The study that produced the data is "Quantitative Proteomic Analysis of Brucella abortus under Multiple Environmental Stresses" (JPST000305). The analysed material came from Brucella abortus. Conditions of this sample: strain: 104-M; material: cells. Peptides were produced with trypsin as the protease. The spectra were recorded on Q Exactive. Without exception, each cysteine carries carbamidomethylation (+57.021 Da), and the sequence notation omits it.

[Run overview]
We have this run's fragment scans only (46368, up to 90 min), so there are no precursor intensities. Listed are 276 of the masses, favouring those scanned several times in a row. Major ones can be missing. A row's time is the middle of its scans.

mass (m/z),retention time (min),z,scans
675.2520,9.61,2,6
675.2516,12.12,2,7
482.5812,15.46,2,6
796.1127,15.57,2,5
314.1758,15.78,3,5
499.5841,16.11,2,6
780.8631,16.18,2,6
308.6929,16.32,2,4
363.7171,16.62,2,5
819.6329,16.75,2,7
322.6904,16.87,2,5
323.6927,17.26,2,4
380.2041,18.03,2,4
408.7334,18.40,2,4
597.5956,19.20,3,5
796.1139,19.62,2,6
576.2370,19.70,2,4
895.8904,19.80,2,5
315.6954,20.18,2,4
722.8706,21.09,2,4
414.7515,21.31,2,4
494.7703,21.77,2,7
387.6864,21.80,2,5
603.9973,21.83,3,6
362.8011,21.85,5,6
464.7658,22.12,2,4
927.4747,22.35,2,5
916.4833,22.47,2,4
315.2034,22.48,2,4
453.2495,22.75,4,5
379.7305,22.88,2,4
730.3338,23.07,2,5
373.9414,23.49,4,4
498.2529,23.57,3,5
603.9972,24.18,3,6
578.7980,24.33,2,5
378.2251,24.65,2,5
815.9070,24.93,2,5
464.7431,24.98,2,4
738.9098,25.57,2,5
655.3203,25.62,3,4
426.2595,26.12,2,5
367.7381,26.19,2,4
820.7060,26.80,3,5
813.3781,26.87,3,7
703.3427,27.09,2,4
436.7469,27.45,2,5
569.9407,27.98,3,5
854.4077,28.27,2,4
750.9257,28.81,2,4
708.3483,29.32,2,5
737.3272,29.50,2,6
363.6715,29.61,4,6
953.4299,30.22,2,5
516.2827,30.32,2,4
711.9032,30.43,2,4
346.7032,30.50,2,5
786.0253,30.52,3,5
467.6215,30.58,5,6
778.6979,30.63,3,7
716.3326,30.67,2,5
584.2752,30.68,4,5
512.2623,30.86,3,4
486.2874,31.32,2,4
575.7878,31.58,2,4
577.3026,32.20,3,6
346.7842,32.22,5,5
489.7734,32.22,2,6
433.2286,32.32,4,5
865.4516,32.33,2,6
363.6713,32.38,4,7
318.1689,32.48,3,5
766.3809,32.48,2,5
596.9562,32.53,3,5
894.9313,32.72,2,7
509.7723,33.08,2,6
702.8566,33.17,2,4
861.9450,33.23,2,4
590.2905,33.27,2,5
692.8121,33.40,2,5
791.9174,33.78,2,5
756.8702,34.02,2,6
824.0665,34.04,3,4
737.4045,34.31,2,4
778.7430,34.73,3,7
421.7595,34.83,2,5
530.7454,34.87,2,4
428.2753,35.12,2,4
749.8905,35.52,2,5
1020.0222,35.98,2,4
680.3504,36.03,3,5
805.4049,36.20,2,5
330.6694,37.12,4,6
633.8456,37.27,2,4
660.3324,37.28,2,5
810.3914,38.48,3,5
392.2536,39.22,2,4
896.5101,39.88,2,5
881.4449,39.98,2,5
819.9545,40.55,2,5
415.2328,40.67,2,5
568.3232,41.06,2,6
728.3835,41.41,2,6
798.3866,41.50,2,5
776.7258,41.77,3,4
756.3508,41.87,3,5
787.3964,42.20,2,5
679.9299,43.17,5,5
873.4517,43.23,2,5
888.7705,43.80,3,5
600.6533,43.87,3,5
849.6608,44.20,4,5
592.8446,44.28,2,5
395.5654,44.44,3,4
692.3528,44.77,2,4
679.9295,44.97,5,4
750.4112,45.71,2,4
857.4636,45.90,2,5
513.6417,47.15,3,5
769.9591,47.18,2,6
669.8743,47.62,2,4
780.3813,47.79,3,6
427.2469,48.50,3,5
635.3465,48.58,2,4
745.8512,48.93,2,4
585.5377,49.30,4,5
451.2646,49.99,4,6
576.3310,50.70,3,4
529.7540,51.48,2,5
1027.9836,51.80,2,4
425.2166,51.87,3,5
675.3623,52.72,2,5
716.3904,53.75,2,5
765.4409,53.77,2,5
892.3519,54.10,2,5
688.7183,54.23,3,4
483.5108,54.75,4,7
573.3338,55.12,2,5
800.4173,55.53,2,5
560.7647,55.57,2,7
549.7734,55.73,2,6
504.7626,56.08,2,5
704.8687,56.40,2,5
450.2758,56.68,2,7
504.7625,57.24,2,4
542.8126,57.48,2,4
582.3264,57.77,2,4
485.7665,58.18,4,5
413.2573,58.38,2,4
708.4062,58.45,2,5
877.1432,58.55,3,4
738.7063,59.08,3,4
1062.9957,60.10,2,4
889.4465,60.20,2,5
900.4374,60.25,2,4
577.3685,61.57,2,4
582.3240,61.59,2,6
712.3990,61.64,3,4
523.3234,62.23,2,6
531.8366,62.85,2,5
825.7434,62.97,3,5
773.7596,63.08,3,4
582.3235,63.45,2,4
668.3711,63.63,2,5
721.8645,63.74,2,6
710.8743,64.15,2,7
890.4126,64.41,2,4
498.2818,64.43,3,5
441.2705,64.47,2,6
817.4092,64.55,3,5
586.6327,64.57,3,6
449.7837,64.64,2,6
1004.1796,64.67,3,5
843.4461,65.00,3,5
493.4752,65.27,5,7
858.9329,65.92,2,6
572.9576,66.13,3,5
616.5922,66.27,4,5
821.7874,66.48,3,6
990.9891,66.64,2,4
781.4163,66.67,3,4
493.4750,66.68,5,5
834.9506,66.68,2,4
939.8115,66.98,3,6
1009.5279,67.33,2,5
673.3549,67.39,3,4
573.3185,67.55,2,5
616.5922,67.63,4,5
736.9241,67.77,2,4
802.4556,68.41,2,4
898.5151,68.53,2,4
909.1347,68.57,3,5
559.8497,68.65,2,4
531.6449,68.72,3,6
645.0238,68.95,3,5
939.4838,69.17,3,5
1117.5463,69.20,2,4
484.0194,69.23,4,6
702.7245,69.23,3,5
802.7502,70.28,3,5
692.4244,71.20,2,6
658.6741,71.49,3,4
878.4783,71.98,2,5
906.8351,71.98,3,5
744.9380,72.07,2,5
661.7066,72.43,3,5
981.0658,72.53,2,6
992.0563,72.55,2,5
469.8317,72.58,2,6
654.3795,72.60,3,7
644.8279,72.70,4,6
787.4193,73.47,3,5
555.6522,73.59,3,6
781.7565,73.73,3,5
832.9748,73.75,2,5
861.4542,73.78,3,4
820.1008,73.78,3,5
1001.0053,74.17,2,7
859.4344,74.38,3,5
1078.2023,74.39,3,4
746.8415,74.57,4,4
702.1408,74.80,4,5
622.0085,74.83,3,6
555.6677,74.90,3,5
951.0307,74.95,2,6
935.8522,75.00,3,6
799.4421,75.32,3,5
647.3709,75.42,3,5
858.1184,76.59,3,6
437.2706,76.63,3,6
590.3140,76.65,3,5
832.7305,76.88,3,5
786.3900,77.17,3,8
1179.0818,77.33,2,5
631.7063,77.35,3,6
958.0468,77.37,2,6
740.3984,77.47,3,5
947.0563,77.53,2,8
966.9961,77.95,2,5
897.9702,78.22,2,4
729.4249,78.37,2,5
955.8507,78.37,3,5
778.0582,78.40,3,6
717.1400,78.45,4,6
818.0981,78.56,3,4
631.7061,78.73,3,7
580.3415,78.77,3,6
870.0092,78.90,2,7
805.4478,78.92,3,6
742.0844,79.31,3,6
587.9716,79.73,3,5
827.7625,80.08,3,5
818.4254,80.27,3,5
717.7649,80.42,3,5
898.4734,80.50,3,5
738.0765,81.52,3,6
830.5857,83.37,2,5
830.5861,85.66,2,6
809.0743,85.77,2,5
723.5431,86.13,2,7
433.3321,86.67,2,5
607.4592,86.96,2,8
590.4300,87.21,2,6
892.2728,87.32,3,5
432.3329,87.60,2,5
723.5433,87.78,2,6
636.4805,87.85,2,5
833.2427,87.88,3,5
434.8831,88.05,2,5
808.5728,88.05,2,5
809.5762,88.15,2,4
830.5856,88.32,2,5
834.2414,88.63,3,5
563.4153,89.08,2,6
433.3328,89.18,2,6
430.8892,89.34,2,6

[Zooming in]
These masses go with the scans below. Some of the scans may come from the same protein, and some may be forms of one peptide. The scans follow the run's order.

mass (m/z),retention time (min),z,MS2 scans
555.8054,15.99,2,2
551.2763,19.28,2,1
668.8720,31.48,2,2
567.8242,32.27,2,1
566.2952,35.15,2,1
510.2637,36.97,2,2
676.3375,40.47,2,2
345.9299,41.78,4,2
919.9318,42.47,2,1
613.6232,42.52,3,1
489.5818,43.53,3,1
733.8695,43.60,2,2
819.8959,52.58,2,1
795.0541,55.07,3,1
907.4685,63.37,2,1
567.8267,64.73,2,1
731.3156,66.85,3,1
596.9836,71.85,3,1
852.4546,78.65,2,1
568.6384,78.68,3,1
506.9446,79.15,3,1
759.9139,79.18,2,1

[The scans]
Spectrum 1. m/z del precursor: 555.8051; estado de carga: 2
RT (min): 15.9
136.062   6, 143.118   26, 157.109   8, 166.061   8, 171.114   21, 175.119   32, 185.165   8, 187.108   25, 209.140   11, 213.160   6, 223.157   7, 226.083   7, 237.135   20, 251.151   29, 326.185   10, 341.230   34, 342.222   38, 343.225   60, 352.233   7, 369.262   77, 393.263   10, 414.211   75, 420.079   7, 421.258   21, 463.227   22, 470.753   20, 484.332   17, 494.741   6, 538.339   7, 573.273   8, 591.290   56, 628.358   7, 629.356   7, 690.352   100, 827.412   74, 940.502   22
Ranked matches:
  AVIHVQSSNR (99%)
Fragment annotation:
  143.118 a(2)
  157.109 y(1)-H2O
  171.114 b(2)
  175.119 y(1)
  185.165 VI-CO internal
  209.140 HV-CO internal
  213.160 VI internal
  223.157 IH-CO internal
  237.135 HV internal
  251.151 IH internal
  393.263 a(4)
  414.211 y(7)(2+)
  421.258 b(4)
  463.227 y(4)
  470.753 y(8)(2+)
  573.273 y(5)-H2O
  591.290 y(5)
  690.352 y(6)
  827.412 y(7)
  940.502 y(8)

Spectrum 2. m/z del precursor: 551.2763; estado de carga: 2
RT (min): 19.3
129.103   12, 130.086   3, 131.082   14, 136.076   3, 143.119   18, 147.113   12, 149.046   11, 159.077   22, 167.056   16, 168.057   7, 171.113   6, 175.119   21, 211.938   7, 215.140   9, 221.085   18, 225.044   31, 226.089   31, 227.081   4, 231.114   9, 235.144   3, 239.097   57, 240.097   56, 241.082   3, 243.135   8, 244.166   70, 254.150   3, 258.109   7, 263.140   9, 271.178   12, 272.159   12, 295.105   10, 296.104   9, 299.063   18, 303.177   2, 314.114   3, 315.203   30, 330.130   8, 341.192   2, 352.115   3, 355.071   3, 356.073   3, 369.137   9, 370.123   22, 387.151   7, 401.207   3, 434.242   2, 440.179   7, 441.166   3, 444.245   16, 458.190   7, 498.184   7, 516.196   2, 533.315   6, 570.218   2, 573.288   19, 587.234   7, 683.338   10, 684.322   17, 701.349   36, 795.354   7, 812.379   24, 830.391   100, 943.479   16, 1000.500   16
Ranked matches:
  TGIEQEEAPK (99%)
Fragment annotation:
  129.103 y(1)-H2O
  130.086 y(1)-NH3
  131.082 a(2)
  143.119 GI-CO internal
  147.113 y(1)
  159.077 b(2)
  171.113 GI internal
  215.140 IE-CO internal
  240.097 EQ-H2O internal
  243.135 IE internal
  244.166 y(2)
  254.150 b(3)-H2O
  258.109 EQ internal
  272.159 b(3)
  315.203 y(3)
  330.130 EEA internal
  387.151 EQE internal
  401.207 b(4)
  444.245 y(4)
  458.190 QEEA internal
  516.196 EQEE internal
  573.288 y(5)
  683.338 y(6)-H2O
  684.322 y(6)-NH3
  701.349 y(6)
  812.379 y(7)-H2O
  830.391 y(7)
  943.479 y(8)
  1000.500 y(9)

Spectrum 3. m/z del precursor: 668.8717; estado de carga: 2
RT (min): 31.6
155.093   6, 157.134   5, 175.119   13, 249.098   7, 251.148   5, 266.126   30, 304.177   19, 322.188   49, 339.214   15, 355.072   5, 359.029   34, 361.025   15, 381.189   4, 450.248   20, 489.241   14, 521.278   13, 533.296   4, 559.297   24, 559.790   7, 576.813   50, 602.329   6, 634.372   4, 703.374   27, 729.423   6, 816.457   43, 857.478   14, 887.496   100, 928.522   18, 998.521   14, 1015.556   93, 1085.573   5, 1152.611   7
Ranked matches:
  ALHQALTIANER (99%)
Fragment annotation:
  157.134 a(2)
  175.119 y(1)
  251.148 LH internal
  266.126 HQ internal
  304.177 b(3)-H2O
  322.188 b(3)
  450.248 b(4)
  489.241 y(4)
  521.278 b(5)
  576.813 y(10)(2+)
  602.329 y(5)
  634.372 b(6)
  703.374 y(6)
  816.457 y(7)
  887.496 y(8)
  998.521 y(9)-NH3
  1015.556 y(9)
  1152.611 y(10)

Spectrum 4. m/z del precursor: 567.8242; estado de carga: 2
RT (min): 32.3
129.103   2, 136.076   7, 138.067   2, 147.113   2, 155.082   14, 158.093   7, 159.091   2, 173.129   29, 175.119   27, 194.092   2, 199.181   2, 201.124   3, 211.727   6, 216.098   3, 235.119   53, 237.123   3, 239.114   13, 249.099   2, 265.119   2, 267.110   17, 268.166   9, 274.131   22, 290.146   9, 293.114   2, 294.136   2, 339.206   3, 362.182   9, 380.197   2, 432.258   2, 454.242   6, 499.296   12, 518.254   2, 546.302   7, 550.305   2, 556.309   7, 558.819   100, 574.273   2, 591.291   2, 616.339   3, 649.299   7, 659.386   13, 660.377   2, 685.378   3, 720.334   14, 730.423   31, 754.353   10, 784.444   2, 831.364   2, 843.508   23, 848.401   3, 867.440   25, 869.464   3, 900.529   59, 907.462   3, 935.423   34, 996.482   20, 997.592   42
Ranked matches:
  HPGIALNVASR (99%)
Fragment annotation:
  155.082 PG internal
  158.093 y(1)-NH3
  175.119 y(1)
  235.119 b(2)
  268.166 PGI internal
  274.131 b(3)-H2O
  339.206 PGIA internal
  432.258 y(4)
  499.296 y(10)(2+)
  546.302 y(5)
  558.819 precursor-H2O(2+)
  659.386 y(6)
  685.378 b(7)-H2O
  730.423 y(7)
  784.444 b(8)-H2O
  843.508 y(8)
  900.529 y(9)
  997.592 y(10)
Apparently also in the isolation window: TVSQAMLDDR, charge 2, m/z 568.28; its peaks: b(2) 201.124, y(2) 290.146, y(5) 649.299, y(6) 720.334, y(7) 848.401, y(8) 935.423

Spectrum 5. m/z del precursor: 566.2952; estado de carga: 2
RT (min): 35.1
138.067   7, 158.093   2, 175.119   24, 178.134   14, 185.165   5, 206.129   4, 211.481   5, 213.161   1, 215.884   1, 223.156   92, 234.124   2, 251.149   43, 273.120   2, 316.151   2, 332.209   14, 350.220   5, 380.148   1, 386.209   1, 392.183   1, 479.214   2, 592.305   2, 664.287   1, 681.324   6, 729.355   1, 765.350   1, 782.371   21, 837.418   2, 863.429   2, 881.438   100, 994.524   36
Ranked matches:
  HIVTDYIDR (99%)
Fragment annotation:
  158.093 y(1)-NH3
  175.119 y(1)
  185.165 IV-CO internal
  213.161 IV internal
  223.156 a(2)
  251.149 b(2)
  273.120 y(2)-NH3
  316.151 VTD internal
  332.209 b(3)-H2O
  350.220 b(3)
  380.148 TDY internal
  386.209 y(3)-NH3
  392.183 DYI internal
  479.214 VTDY internal
  681.324 y(5)
  729.355 b(6)
  765.350 y(6)-NH3
  782.371 y(6)
  863.429 y(7)-H2O
  881.438 y(7)
  994.524 y(8)

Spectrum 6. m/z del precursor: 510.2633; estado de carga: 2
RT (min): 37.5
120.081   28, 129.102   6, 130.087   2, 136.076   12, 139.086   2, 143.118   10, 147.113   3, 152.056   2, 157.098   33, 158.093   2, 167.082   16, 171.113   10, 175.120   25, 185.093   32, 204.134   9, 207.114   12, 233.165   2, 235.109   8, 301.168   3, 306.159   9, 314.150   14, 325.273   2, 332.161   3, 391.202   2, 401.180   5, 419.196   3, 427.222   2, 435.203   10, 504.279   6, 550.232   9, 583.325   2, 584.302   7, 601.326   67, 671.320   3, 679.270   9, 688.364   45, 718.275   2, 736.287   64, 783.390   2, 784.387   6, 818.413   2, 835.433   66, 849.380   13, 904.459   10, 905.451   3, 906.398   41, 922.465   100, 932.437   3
Ranked matches:
  PSFSPSLER (99%)
Fragment annotation:
  120.081 immonium F
  157.098 a(2)
  158.093 y(1)-NH3
  167.082 b(2)-H2O
  175.120 y(1)
  185.093 b(2)
  207.114 SF-CO internal
  235.109 SF internal
  301.168 y(5)(2+)
  314.150 b(3)-H2O
  332.161 b(3)
  401.180 b(4)-H2O
  419.196 b(4)
  427.222 PSLE internal
  504.279 y(4)
  583.325 y(5)-H2O
  584.302 y(5)-NH3
  601.326 y(5)
  688.364 y(6)
  818.413 y(7)-NH3
  835.433 y(7)
  904.459 y(8)-H2O
  922.465 y(8)
Apparently also in the isolation window: LGLGEDEMR, charge 2, m/z 510.25; its peaks: b(2) 171.113, y(2) 306.159, y(3) 435.203, y(4) 550.232, y(5) 679.270, y(7) 849.380, y(8) 906.398

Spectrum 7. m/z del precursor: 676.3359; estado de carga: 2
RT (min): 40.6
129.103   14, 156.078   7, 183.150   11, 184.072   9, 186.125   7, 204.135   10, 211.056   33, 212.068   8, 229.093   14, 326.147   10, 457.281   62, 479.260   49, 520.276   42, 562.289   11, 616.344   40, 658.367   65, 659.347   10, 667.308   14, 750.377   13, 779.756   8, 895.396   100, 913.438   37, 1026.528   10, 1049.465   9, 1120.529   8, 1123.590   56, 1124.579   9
Ranked matches:
  NNPLYVGDPGVGK + a sodium ion in place of a proton (+21.982 Da) (site open) (90%)
Fragment annotation:
  129.103 y(1)-H2O
  186.125 y(2)-H2O
  204.135 y(2)
  212.068 b(2)-NH3
  229.093 b(2)
  326.147 b(3)
  457.281 y(5)
  562.289 y(11)(2+)
  667.308 PLYVGD[+21.9819] internal
  750.377 y(8)
  895.396 b(8)
  913.438 y(9)
  1026.528 y(10)
  1049.465 b(10)
  1123.590 y(11)

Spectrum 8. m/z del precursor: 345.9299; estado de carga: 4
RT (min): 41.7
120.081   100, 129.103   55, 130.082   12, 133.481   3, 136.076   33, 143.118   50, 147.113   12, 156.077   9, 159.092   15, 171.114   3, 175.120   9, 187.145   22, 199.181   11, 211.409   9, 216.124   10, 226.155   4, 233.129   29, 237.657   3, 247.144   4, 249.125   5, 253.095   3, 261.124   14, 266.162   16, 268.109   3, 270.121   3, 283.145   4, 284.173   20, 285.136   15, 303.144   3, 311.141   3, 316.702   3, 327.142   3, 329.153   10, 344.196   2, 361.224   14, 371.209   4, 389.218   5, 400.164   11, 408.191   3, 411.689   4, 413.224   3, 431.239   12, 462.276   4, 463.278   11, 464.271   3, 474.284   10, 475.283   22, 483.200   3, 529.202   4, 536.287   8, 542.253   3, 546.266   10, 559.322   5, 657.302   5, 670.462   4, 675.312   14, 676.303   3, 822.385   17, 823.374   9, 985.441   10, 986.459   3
Ranked matches:
  GLKPYFEDFHK (99%)
Fragment annotation:
  120.081 immonium F
  129.103 y(1)-H2O
  136.076 immonium Y
  143.118 a(2)
  147.113 y(1)
  171.114 b(2)
  216.124 y(3)(2+)
  226.155 KP internal
  233.129 PY-CO internal
  261.124 PY internal
  266.162 y(2)-H2O
  283.145 YF-CO internal
  284.173 y(2)
  285.136 FH internal
  311.141 YF internal
  329.153 y(7)(3+)
  389.218 KPY internal
  400.164 DFH internal
  408.191 PYF internal
  411.689 y(6)(2+)
  431.239 y(3)
  529.202 EDFH internal
  536.287 KPYF internal
  546.266 y(4)
  559.322 b(5)
  657.302 y(5)-H2O
  675.312 y(5)
  822.385 y(6)
  985.441 y(7)

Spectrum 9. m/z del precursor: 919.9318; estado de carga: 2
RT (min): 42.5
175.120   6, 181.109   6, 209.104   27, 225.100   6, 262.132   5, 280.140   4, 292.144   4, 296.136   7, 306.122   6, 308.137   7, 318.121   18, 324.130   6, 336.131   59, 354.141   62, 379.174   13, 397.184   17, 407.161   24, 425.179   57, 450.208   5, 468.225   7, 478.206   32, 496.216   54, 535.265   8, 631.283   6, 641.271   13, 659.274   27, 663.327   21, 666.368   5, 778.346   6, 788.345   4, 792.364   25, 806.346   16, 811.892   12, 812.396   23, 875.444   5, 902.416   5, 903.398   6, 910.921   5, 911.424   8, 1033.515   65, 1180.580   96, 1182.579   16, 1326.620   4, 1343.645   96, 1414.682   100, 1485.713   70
Ranked matches:
  ESHAAYFLQEQQMTR (99%)
Fragment annotation:
  175.120 y(1)
  181.109 HA-CO internal
  209.104 HA internal
  225.100 SH internal
  280.140 HAA internal
  296.136 SHA internal
  336.131 b(3)-H2O
  354.141 b(3)
  397.184 a(4)
  407.161 b(4)-H2O
  425.179 b(4)
  468.225 a(5)
  478.206 b(5)-H2O
  496.216 b(5)
  535.265 y(4)
  631.283 a(6)
  641.271 b(6)-H2O
  659.274 b(6)
  663.327 y(5)
  788.345 b(7)-H2O
  792.364 y(6)
  806.346 b(7)
  811.892 y(13)(2+)
  902.416 y(7)-H2O
  903.398 y(7)-NH3
  910.921 precursor-H2O(2+)
  911.424 precursor-NH3(2+)
  1033.515 y(8)
  1180.580 y(9)
  1326.620 y(10)-NH3
  1343.645 y(10)
  1414.682 y(11)
  1485.713 y(12)

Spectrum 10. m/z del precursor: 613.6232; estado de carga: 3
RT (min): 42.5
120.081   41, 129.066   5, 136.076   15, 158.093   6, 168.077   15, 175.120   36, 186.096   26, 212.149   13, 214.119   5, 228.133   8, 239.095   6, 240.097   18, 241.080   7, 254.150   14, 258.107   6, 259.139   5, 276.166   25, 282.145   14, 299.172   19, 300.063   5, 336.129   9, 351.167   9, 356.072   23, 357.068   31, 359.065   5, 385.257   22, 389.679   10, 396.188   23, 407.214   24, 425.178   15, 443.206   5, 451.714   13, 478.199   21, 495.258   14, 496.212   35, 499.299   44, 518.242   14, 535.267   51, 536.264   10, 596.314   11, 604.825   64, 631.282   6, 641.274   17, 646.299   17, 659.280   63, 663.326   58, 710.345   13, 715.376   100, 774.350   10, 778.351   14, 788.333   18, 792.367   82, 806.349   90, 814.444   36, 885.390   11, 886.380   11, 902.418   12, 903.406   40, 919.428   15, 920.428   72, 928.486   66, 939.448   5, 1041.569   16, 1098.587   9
Same neutral mass as scan 9, in a different charge state and at about the same time. Recurring here: scan 9's b(4), b(5), b(6), b(7), y(1), y(4), y(5) and y(6).
Ranked matches:
  ESHAAYFLQEQQMTR (99%)
Fragment annotation:
  120.081 immonium F
  136.076 immonium Y
  158.093 y(1)-NH3
  175.120 y(1)
  240.097 QE-H2O internal
  258.107 QE internal
  259.139 y(2)-NH3
  276.166 y(2)
  336.129 b(3)-H2O
  407.214 y(3)
  425.178 b(4)
  443.206 HAAY internal
  451.714 y(7)-H2O(2+)
  478.199 b(5)-H2O
  495.258 AYFL internal
  496.212 b(5)
  518.242 y(4)-NH3
  535.267 y(4)
  631.282 a(6)
  641.274 b(6)-H2O
  646.299 y(5)-NH3
  659.280 b(6)
  663.326 y(5)
  774.350 y(6)-H2O
  778.351 a(7)
  788.333 b(7)-H2O
  792.367 y(6)
  806.349 b(7)
  902.418 y(7)-H2O
  903.406 y(7)-NH3
  919.428 b(8)
  920.428 y(7)

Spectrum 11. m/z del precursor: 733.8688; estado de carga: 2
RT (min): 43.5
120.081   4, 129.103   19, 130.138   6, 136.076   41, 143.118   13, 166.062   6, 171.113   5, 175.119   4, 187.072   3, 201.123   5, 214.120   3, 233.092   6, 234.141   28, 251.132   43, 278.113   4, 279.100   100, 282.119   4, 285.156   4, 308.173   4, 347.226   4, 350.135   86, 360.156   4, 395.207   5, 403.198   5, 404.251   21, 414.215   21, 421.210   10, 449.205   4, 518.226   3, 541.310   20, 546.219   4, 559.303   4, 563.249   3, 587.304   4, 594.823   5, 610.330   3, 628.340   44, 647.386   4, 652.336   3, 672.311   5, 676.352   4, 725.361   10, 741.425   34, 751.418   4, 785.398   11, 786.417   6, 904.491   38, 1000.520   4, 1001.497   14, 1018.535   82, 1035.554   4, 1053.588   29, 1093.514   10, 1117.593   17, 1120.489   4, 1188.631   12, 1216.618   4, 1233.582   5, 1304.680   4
Ranked matches:
  YDAVNYISHGISK (99%)
Fragment annotation:
  129.103 y(1)-H2O
  136.076 immonium Y
  143.118 AV-CO internal
  171.113 AV internal
  187.072 DA internal
  201.123 IS internal
  214.120 VN internal
  234.141 y(2)
  278.113 NY internal
  279.100 b(2)
  282.119 SHG internal
  285.156 AVN internal
  308.173 HGI internal
  347.226 y(3)
  350.135 b(3)
  395.207 ISHG internal
  404.251 y(4)
  421.210 a(4)
  449.205 b(4)
  541.310 y(5)
  546.219 b(5)-NH3
  559.303 y(10)(2+)
  563.249 b(5)
  594.823 y(11)(2+)
  610.330 y(6)-H2O
  628.340 y(6)
  652.336 y(12)(2+)
  725.361 precursor-NH3(2+)
  741.425 y(7)
  904.491 y(8)
  1000.520 y(9)-H2O
  1001.497 y(9)-NH3
  1018.535 y(9)
  1117.593 y(10)
  1120.489 b(10)
  1188.631 y(11)
  1233.582 b(11)

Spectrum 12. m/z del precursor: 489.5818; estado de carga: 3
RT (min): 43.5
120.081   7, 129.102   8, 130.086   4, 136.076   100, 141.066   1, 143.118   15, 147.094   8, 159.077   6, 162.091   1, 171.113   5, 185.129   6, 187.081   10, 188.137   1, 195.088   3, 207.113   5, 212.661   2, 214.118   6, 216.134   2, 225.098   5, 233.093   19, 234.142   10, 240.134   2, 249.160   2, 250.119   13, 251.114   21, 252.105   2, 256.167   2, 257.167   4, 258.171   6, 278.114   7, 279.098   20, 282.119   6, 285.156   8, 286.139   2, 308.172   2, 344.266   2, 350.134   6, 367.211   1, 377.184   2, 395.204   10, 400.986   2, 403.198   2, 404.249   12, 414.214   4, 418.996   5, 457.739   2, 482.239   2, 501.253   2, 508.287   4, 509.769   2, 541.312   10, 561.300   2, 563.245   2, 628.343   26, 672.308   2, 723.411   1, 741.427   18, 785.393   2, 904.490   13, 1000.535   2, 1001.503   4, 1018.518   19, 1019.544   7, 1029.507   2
Same neutral mass as scan 11, in a different charge state and at about the same time. Shared peaks include scan 11's b(5), y(2), y(4), y(5), y(6), y(7), y(8) and y(9).
Ranked matches:
  YDAVNYISHGISK (99%)
Fragment annotation:
  129.102 y(1)-H2O
  130.086 y(1)-NH3
  136.076 immonium Y
  143.118 AV-CO internal
  171.113 AV internal
  195.088 HG internal
  214.118 VN internal
  216.134 y(2)-H2O
  225.098 SH internal
  234.142 y(2)
  250.119 NY-CO internal
  278.114 NY internal
  279.098 b(2)
  282.119 SHG internal
  285.156 AVN internal
  286.139 DAV internal
  308.172 HGI internal
  350.134 b(3)
  377.184 VNY internal
  395.204 ISHG internal
  404.249 y(4)
  501.253 y(9)-NH3(2+)
  509.769 y(9)(2+)
  541.312 y(5)
  563.245 b(5)
  628.343 y(6)
  723.411 y(7)-H2O
  741.427 y(7)
  904.490 y(8)
  1000.535 y(9)-H2O
  1001.503 y(9)-NH3
  1018.518 y(9)

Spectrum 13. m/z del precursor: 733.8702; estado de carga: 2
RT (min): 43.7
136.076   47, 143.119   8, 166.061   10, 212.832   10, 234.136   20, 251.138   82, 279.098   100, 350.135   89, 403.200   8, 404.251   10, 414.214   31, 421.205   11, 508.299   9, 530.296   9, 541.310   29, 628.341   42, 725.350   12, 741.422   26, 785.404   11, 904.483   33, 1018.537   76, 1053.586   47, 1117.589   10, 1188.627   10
The same neutral mass as scan 12, in a different charge state and at about the same time. The peaks in common include scan 12's b(2), b(3), y(4), y(5), y(6), y(7), y(8) and y(9).
Ranked matches:
  YDAVNYISHGISK (99%)
Fragment annotation:
  136.076 immonium Y
  279.098 b(2)
  350.135 b(3)
  404.251 y(4)
  541.310 y(5)
  628.341 y(6)
  725.350 precursor-NH3(2+)
  741.422 y(7)
  904.483 y(8)
  1018.537 y(9)
  1117.589 y(10)
  1188.627 y(11)

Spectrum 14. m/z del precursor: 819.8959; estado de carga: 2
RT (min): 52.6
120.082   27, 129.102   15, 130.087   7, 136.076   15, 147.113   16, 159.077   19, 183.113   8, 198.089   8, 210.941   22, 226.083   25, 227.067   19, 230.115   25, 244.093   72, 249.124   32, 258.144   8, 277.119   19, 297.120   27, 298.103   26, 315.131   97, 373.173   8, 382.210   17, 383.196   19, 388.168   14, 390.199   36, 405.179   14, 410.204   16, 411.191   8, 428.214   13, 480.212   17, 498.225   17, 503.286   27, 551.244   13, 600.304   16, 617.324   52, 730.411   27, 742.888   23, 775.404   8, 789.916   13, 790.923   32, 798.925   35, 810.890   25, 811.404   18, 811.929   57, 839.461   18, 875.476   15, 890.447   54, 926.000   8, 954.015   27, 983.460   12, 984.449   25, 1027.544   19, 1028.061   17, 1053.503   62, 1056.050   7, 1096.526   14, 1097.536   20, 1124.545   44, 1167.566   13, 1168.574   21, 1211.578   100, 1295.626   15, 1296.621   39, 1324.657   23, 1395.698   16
Ranked matches:
  QDALSAYCINLNEK (99%)
Fragment annotation:
  129.102 y(1)-H2O
  130.087 y(1)-NH3
  136.076 immonium Y
  147.113 y(1)
  226.083 b(2)-H2O
  227.067 b(2)-NH3
  244.093 b(2)
  258.144 y(2)-H2O
  297.120 b(3)-H2O
  298.103 b(3)-NH3
  315.131 b(3)
  373.173 y(3)-NH3
  388.168 CIN internal
  390.199 y(3)
  410.204 b(4)-H2O
  411.191 b(4)-NH3
  428.214 b(4)
  498.225 b(5)-NH3
  503.286 y(4)
  600.304 y(5)-NH3
  617.324 y(5)
  730.411 y(6)
  810.890 precursor-H2O(2+)
  890.447 y(7)
  1053.503 y(8)
  1124.545 y(9)
  1211.578 y(10)
  1324.657 y(11)
  1395.698 y(12)
Apparently also in the isolation window: TGAIGAAIQTYAESER, charge 2, m/z 819.41; its peaks: b(2) 159.077, b(3) 230.115, y(9) 1096.526, y(10) 1167.566, y(12) 1295.626

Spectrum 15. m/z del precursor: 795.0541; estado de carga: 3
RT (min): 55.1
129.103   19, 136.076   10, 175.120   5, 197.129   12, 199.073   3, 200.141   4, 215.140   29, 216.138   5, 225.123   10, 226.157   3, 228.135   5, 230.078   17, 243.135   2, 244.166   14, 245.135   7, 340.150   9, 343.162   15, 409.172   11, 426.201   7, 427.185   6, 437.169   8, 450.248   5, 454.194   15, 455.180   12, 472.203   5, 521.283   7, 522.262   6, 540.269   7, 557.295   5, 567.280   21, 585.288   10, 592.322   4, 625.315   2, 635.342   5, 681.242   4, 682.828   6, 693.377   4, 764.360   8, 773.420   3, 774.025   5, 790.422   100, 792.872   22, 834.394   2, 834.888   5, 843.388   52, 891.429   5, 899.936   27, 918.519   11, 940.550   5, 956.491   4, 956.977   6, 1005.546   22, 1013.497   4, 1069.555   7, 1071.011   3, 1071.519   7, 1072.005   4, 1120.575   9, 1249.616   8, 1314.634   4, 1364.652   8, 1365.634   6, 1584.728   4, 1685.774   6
Ranked matches:
  ELDNLITGYDEDSKPTAAFQR (99%)
Fragment annotation:
  136.076 immonium Y
  175.120 y(1)
  200.141 NL-CO internal
  215.140 a(2)
  225.123 b(2)-H2O
  226.157 KP internal
  228.135 NL internal
  230.078 DN internal
  243.135 b(2)
  340.150 b(3)-H2O
  343.162 LDN internal
  437.169 TGYD internal
  450.248 y(3)
  454.194 b(4)-H2O
  455.180 b(4)-NH3
  472.203 b(4)
  521.283 y(4)
  557.295 a(5)
  567.280 b(5)-H2O
  585.288 b(5)
  592.322 y(5)
  625.315 y(11)(2+)
  682.828 y(12)(2+)
  693.377 y(6)
  764.360 y(13)(2+)
  790.422 y(7)
  792.872 y(14)(2+)
  834.394 y(15)-H2O(2+)
  834.888 y(15)-NH3(2+)
  843.388 y(15)(2+)
  891.429 y(16)-NH3(2+)
  899.936 y(16)(2+)
  918.519 y(8)
  956.491 y(17)(2+)
  1005.546 y(9)
  1013.497 y(18)(2+)
  1071.011 y(19)(2+)
  1120.575 y(10)
  1249.616 y(11)
  1364.652 y(12)
  1584.728 y(14)
  1685.774 y(15)

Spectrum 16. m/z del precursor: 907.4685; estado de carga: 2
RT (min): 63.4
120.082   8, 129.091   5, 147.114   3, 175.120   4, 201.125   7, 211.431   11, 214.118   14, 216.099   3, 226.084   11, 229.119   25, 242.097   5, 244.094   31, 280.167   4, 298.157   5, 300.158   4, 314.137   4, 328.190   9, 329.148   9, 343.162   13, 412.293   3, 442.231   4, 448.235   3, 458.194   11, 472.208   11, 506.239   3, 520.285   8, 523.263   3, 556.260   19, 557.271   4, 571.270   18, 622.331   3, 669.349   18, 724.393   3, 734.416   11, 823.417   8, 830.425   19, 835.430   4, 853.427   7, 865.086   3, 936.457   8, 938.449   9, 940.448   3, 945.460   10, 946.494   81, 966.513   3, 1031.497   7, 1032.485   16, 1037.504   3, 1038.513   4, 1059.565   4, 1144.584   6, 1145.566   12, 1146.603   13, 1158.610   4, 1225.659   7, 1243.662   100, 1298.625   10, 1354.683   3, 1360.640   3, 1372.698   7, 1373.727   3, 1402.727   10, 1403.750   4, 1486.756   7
Ranked matches:
  IDVNEPSIPDTIEIMK (99%)
Fragment annotation:
  147.114 y(1)
  201.125 a(2)
  214.118 VN internal
  216.099 NE-CO internal
  226.084 NE-H2O internal
  229.119 b(2)
  244.094 NE internal
  314.137 EPS internal
  328.190 b(3)
  329.148 DVN internal
  343.162 VNE internal
  442.231 b(4)
  520.285 y(4)
  556.260 PDTIE internal
  571.270 b(5)
  622.331 y(11)(2+)
  669.349 PDTIEI internal
  734.416 y(6)
  946.494 y(8)
  1059.565 y(9)
  1146.603 y(10)
  1225.659 y(11)-H2O
  1243.662 y(11)
  1354.683 y(12)-H2O
  1372.698 y(12)
  1486.756 y(13)

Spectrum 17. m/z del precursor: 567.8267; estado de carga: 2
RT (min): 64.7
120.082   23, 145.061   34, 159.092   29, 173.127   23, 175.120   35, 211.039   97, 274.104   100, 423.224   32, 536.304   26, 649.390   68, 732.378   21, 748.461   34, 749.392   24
Ranked matches:
  SGELVLLFEK (99%)
Fragment annotation:
  120.082 immonium F
  145.061 b(2)
  274.104 b(3)
  423.224 y(3)
  536.304 y(4)
  649.390 y(5)
  748.461 y(6)

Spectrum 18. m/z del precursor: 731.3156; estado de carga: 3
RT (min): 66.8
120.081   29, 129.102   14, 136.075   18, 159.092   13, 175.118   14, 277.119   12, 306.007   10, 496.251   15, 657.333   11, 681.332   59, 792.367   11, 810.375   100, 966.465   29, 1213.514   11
Ranked matches:
  MWAQWFESCGVEGQSAYR (90%)
Fragment annotation:
  120.081 immonium F
  136.075 immonium Y
  159.092 immonium W
  175.118 y(1)
  277.119 FE internal
  496.251 y(4)
  681.332 y(6)
  792.367 y(7)-H2O
  810.375 y(7)
  966.465 y(9)

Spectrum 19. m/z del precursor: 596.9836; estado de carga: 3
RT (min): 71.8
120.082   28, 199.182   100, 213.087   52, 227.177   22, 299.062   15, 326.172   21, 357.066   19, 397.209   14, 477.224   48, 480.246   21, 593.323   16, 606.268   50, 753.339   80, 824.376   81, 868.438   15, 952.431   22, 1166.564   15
Ranked matches:
  LIPDIATLQAFECAAR (90%)
Fragment annotation:
  120.082 immonium F
  199.182 a(2)
  213.087 PD internal
  227.177 b(2)
  326.172 IPD internal
  397.209 PDIA internal
  477.224 y(4)
  606.268 y(5)
  753.339 y(6)
  824.376 y(7)
  952.431 y(8)
  1166.564 y(10)

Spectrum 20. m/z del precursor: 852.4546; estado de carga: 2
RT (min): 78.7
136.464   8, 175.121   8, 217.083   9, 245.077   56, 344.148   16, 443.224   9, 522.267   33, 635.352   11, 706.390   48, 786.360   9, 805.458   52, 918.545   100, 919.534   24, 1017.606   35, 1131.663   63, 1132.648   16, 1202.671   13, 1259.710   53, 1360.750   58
Ranked matches:
  DEVTGANVLVAIFAER (99%)
Fragment annotation:
  175.121 y(1)
  217.083 a(2)
  245.077 b(2)
  344.148 b(3)
  522.267 y(4)
  635.352 y(5)
  706.390 y(6)
  786.360 b(8)
  805.458 y(7)
  918.545 y(8)
  1017.606 y(9)
  1131.663 y(10)
  1202.671 y(11)
  1259.710 y(12)
  1360.750 y(13)

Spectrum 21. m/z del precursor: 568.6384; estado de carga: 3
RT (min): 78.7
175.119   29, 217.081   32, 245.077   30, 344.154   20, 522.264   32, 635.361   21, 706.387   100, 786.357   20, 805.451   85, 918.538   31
The same neutral mass as scan 20, at another charge and at about the same time. Recurring here: scan 20's b(2), b(8), y(1), y(4), y(5), y(6), y(7) and y(8).
Ranked matches:
  DEVTGANVLVAIFAER (90%)
Fragment annotation:
  175.119 y(1)
  217.081 a(2)
  245.077 b(2)
  344.154 TGAN internal
  522.264 y(4)
  635.361 y(5)
  706.387 y(6)
  786.357 b(8)
  805.451 y(7)
  918.538 y(8)

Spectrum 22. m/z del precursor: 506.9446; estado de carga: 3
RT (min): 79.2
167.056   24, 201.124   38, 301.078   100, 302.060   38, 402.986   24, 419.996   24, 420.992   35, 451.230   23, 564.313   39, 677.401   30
Ranked matches:
  DLESQLGVLLFER (90%)
Fragment annotation:
  201.124 a(2)
  451.230 y(3)
  564.313 y(4)
  677.401 y(5)

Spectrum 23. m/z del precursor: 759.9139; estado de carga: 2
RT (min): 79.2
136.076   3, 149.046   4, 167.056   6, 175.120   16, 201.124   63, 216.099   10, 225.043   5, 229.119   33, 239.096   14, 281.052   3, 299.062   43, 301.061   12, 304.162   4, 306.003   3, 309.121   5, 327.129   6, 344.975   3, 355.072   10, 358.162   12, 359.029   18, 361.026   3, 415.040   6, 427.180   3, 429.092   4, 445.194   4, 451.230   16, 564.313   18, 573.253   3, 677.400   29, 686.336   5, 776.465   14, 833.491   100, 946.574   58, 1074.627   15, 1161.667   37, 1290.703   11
Same neutral mass as scan 22, at another charge and at about the same time. Shared peaks include that scan's y(3), y(4) and y(5).
Ranked matches:
  DLESQLGVLLFER (99%)
Fragment annotation:
  175.120 y(1)
  201.124 a(2)
  216.099 SQ internal
  229.119 b(2)
  304.162 y(2)
  358.162 b(3)
  427.180 b(4)-H2O
  445.194 b(4)
  451.230 y(3)
  564.313 y(4)
  573.253 b(5)
  677.400 y(5)
  686.336 b(6)
  776.465 y(6)
  833.491 y(7)
  946.574 y(8)
  1074.627 y(9)
  1161.667 y(10)
  1290.703 y(11)

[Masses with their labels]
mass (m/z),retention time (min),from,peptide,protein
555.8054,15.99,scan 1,AVIHVQSSNR,clpA
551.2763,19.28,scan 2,TGIEQEEAPK,clpA
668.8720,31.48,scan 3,ALHQALTIANER,clpA
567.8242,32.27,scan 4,HPGIALNVASR,"Transcriptional regulator, LysR family (Q579C5)"
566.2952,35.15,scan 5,HIVTDYIDR,clpA
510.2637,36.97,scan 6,PSFSPSLER,clpA
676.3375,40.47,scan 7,"NNPLYVGDPGVGK and a sodium ion in place of a proton (+21.982 Da), position not fixed by the fragments",clpA
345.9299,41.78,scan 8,GLKPYFEDFHK,clpA
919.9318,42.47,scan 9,ESHAAYFLQEQQMTR,clpA
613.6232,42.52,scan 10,ESHAAYFLQEQQMTR,clpA
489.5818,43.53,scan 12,YDAVNYISHGISK,clpA
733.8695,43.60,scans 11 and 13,YDAVNYISHGISK,clpA
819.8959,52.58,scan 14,QDALSAYCINLNEK,clpA
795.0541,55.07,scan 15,ELDNLITGYDEDSKPTAAFQR,clpA
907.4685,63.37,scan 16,IDVNEPSIPDTIEIMK,clpA
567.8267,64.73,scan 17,SGELVLLFEK,"Transcriptional regulator, LysR family (Q579C5)"
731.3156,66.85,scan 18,MWAQWFESCGVEGQSAYR,"Transcriptional regulator, LysR family (Q579C5)"
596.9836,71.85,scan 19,LIPDIATLQAFECAAR,"Transcriptional regulator, LysR family (Q579C5)"
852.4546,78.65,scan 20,DEVTGANVLVAIFAER,clpA
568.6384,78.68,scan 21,DEVTGANVLVAIFAER,clpA
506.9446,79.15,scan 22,DLESQLGVLLFER,"Transcriptional regulator, LysR family (Q579C5)"
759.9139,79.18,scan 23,DLESQLGVLLFER,"Transcriptional regulator, LysR family (Q579C5)"

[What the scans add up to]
- Scans 1, 2, 3, 5, 6, 7, 8, 9, 10, 11, 12, 13, 14, 15, 16, 20 and 21: 13 peptides of ClpA, ATP-dependent Clp protease, ATP-binding subunit ClpA (clpA, Q57CX0). These scans cover residues 2-22, 58-87, 92-145, 166-175, 178-191, 220-232 and 356-382 of its 824 residues.
- Scans 4, 17, 18, 19, 22 and 23: 5 peptides of Transcriptional regulator, LysR family (BruAb2_0327, Q579C5). These scans cover residues 7-22, 46-58, 124-134, 203-220 and 254-263 of its 310 residues.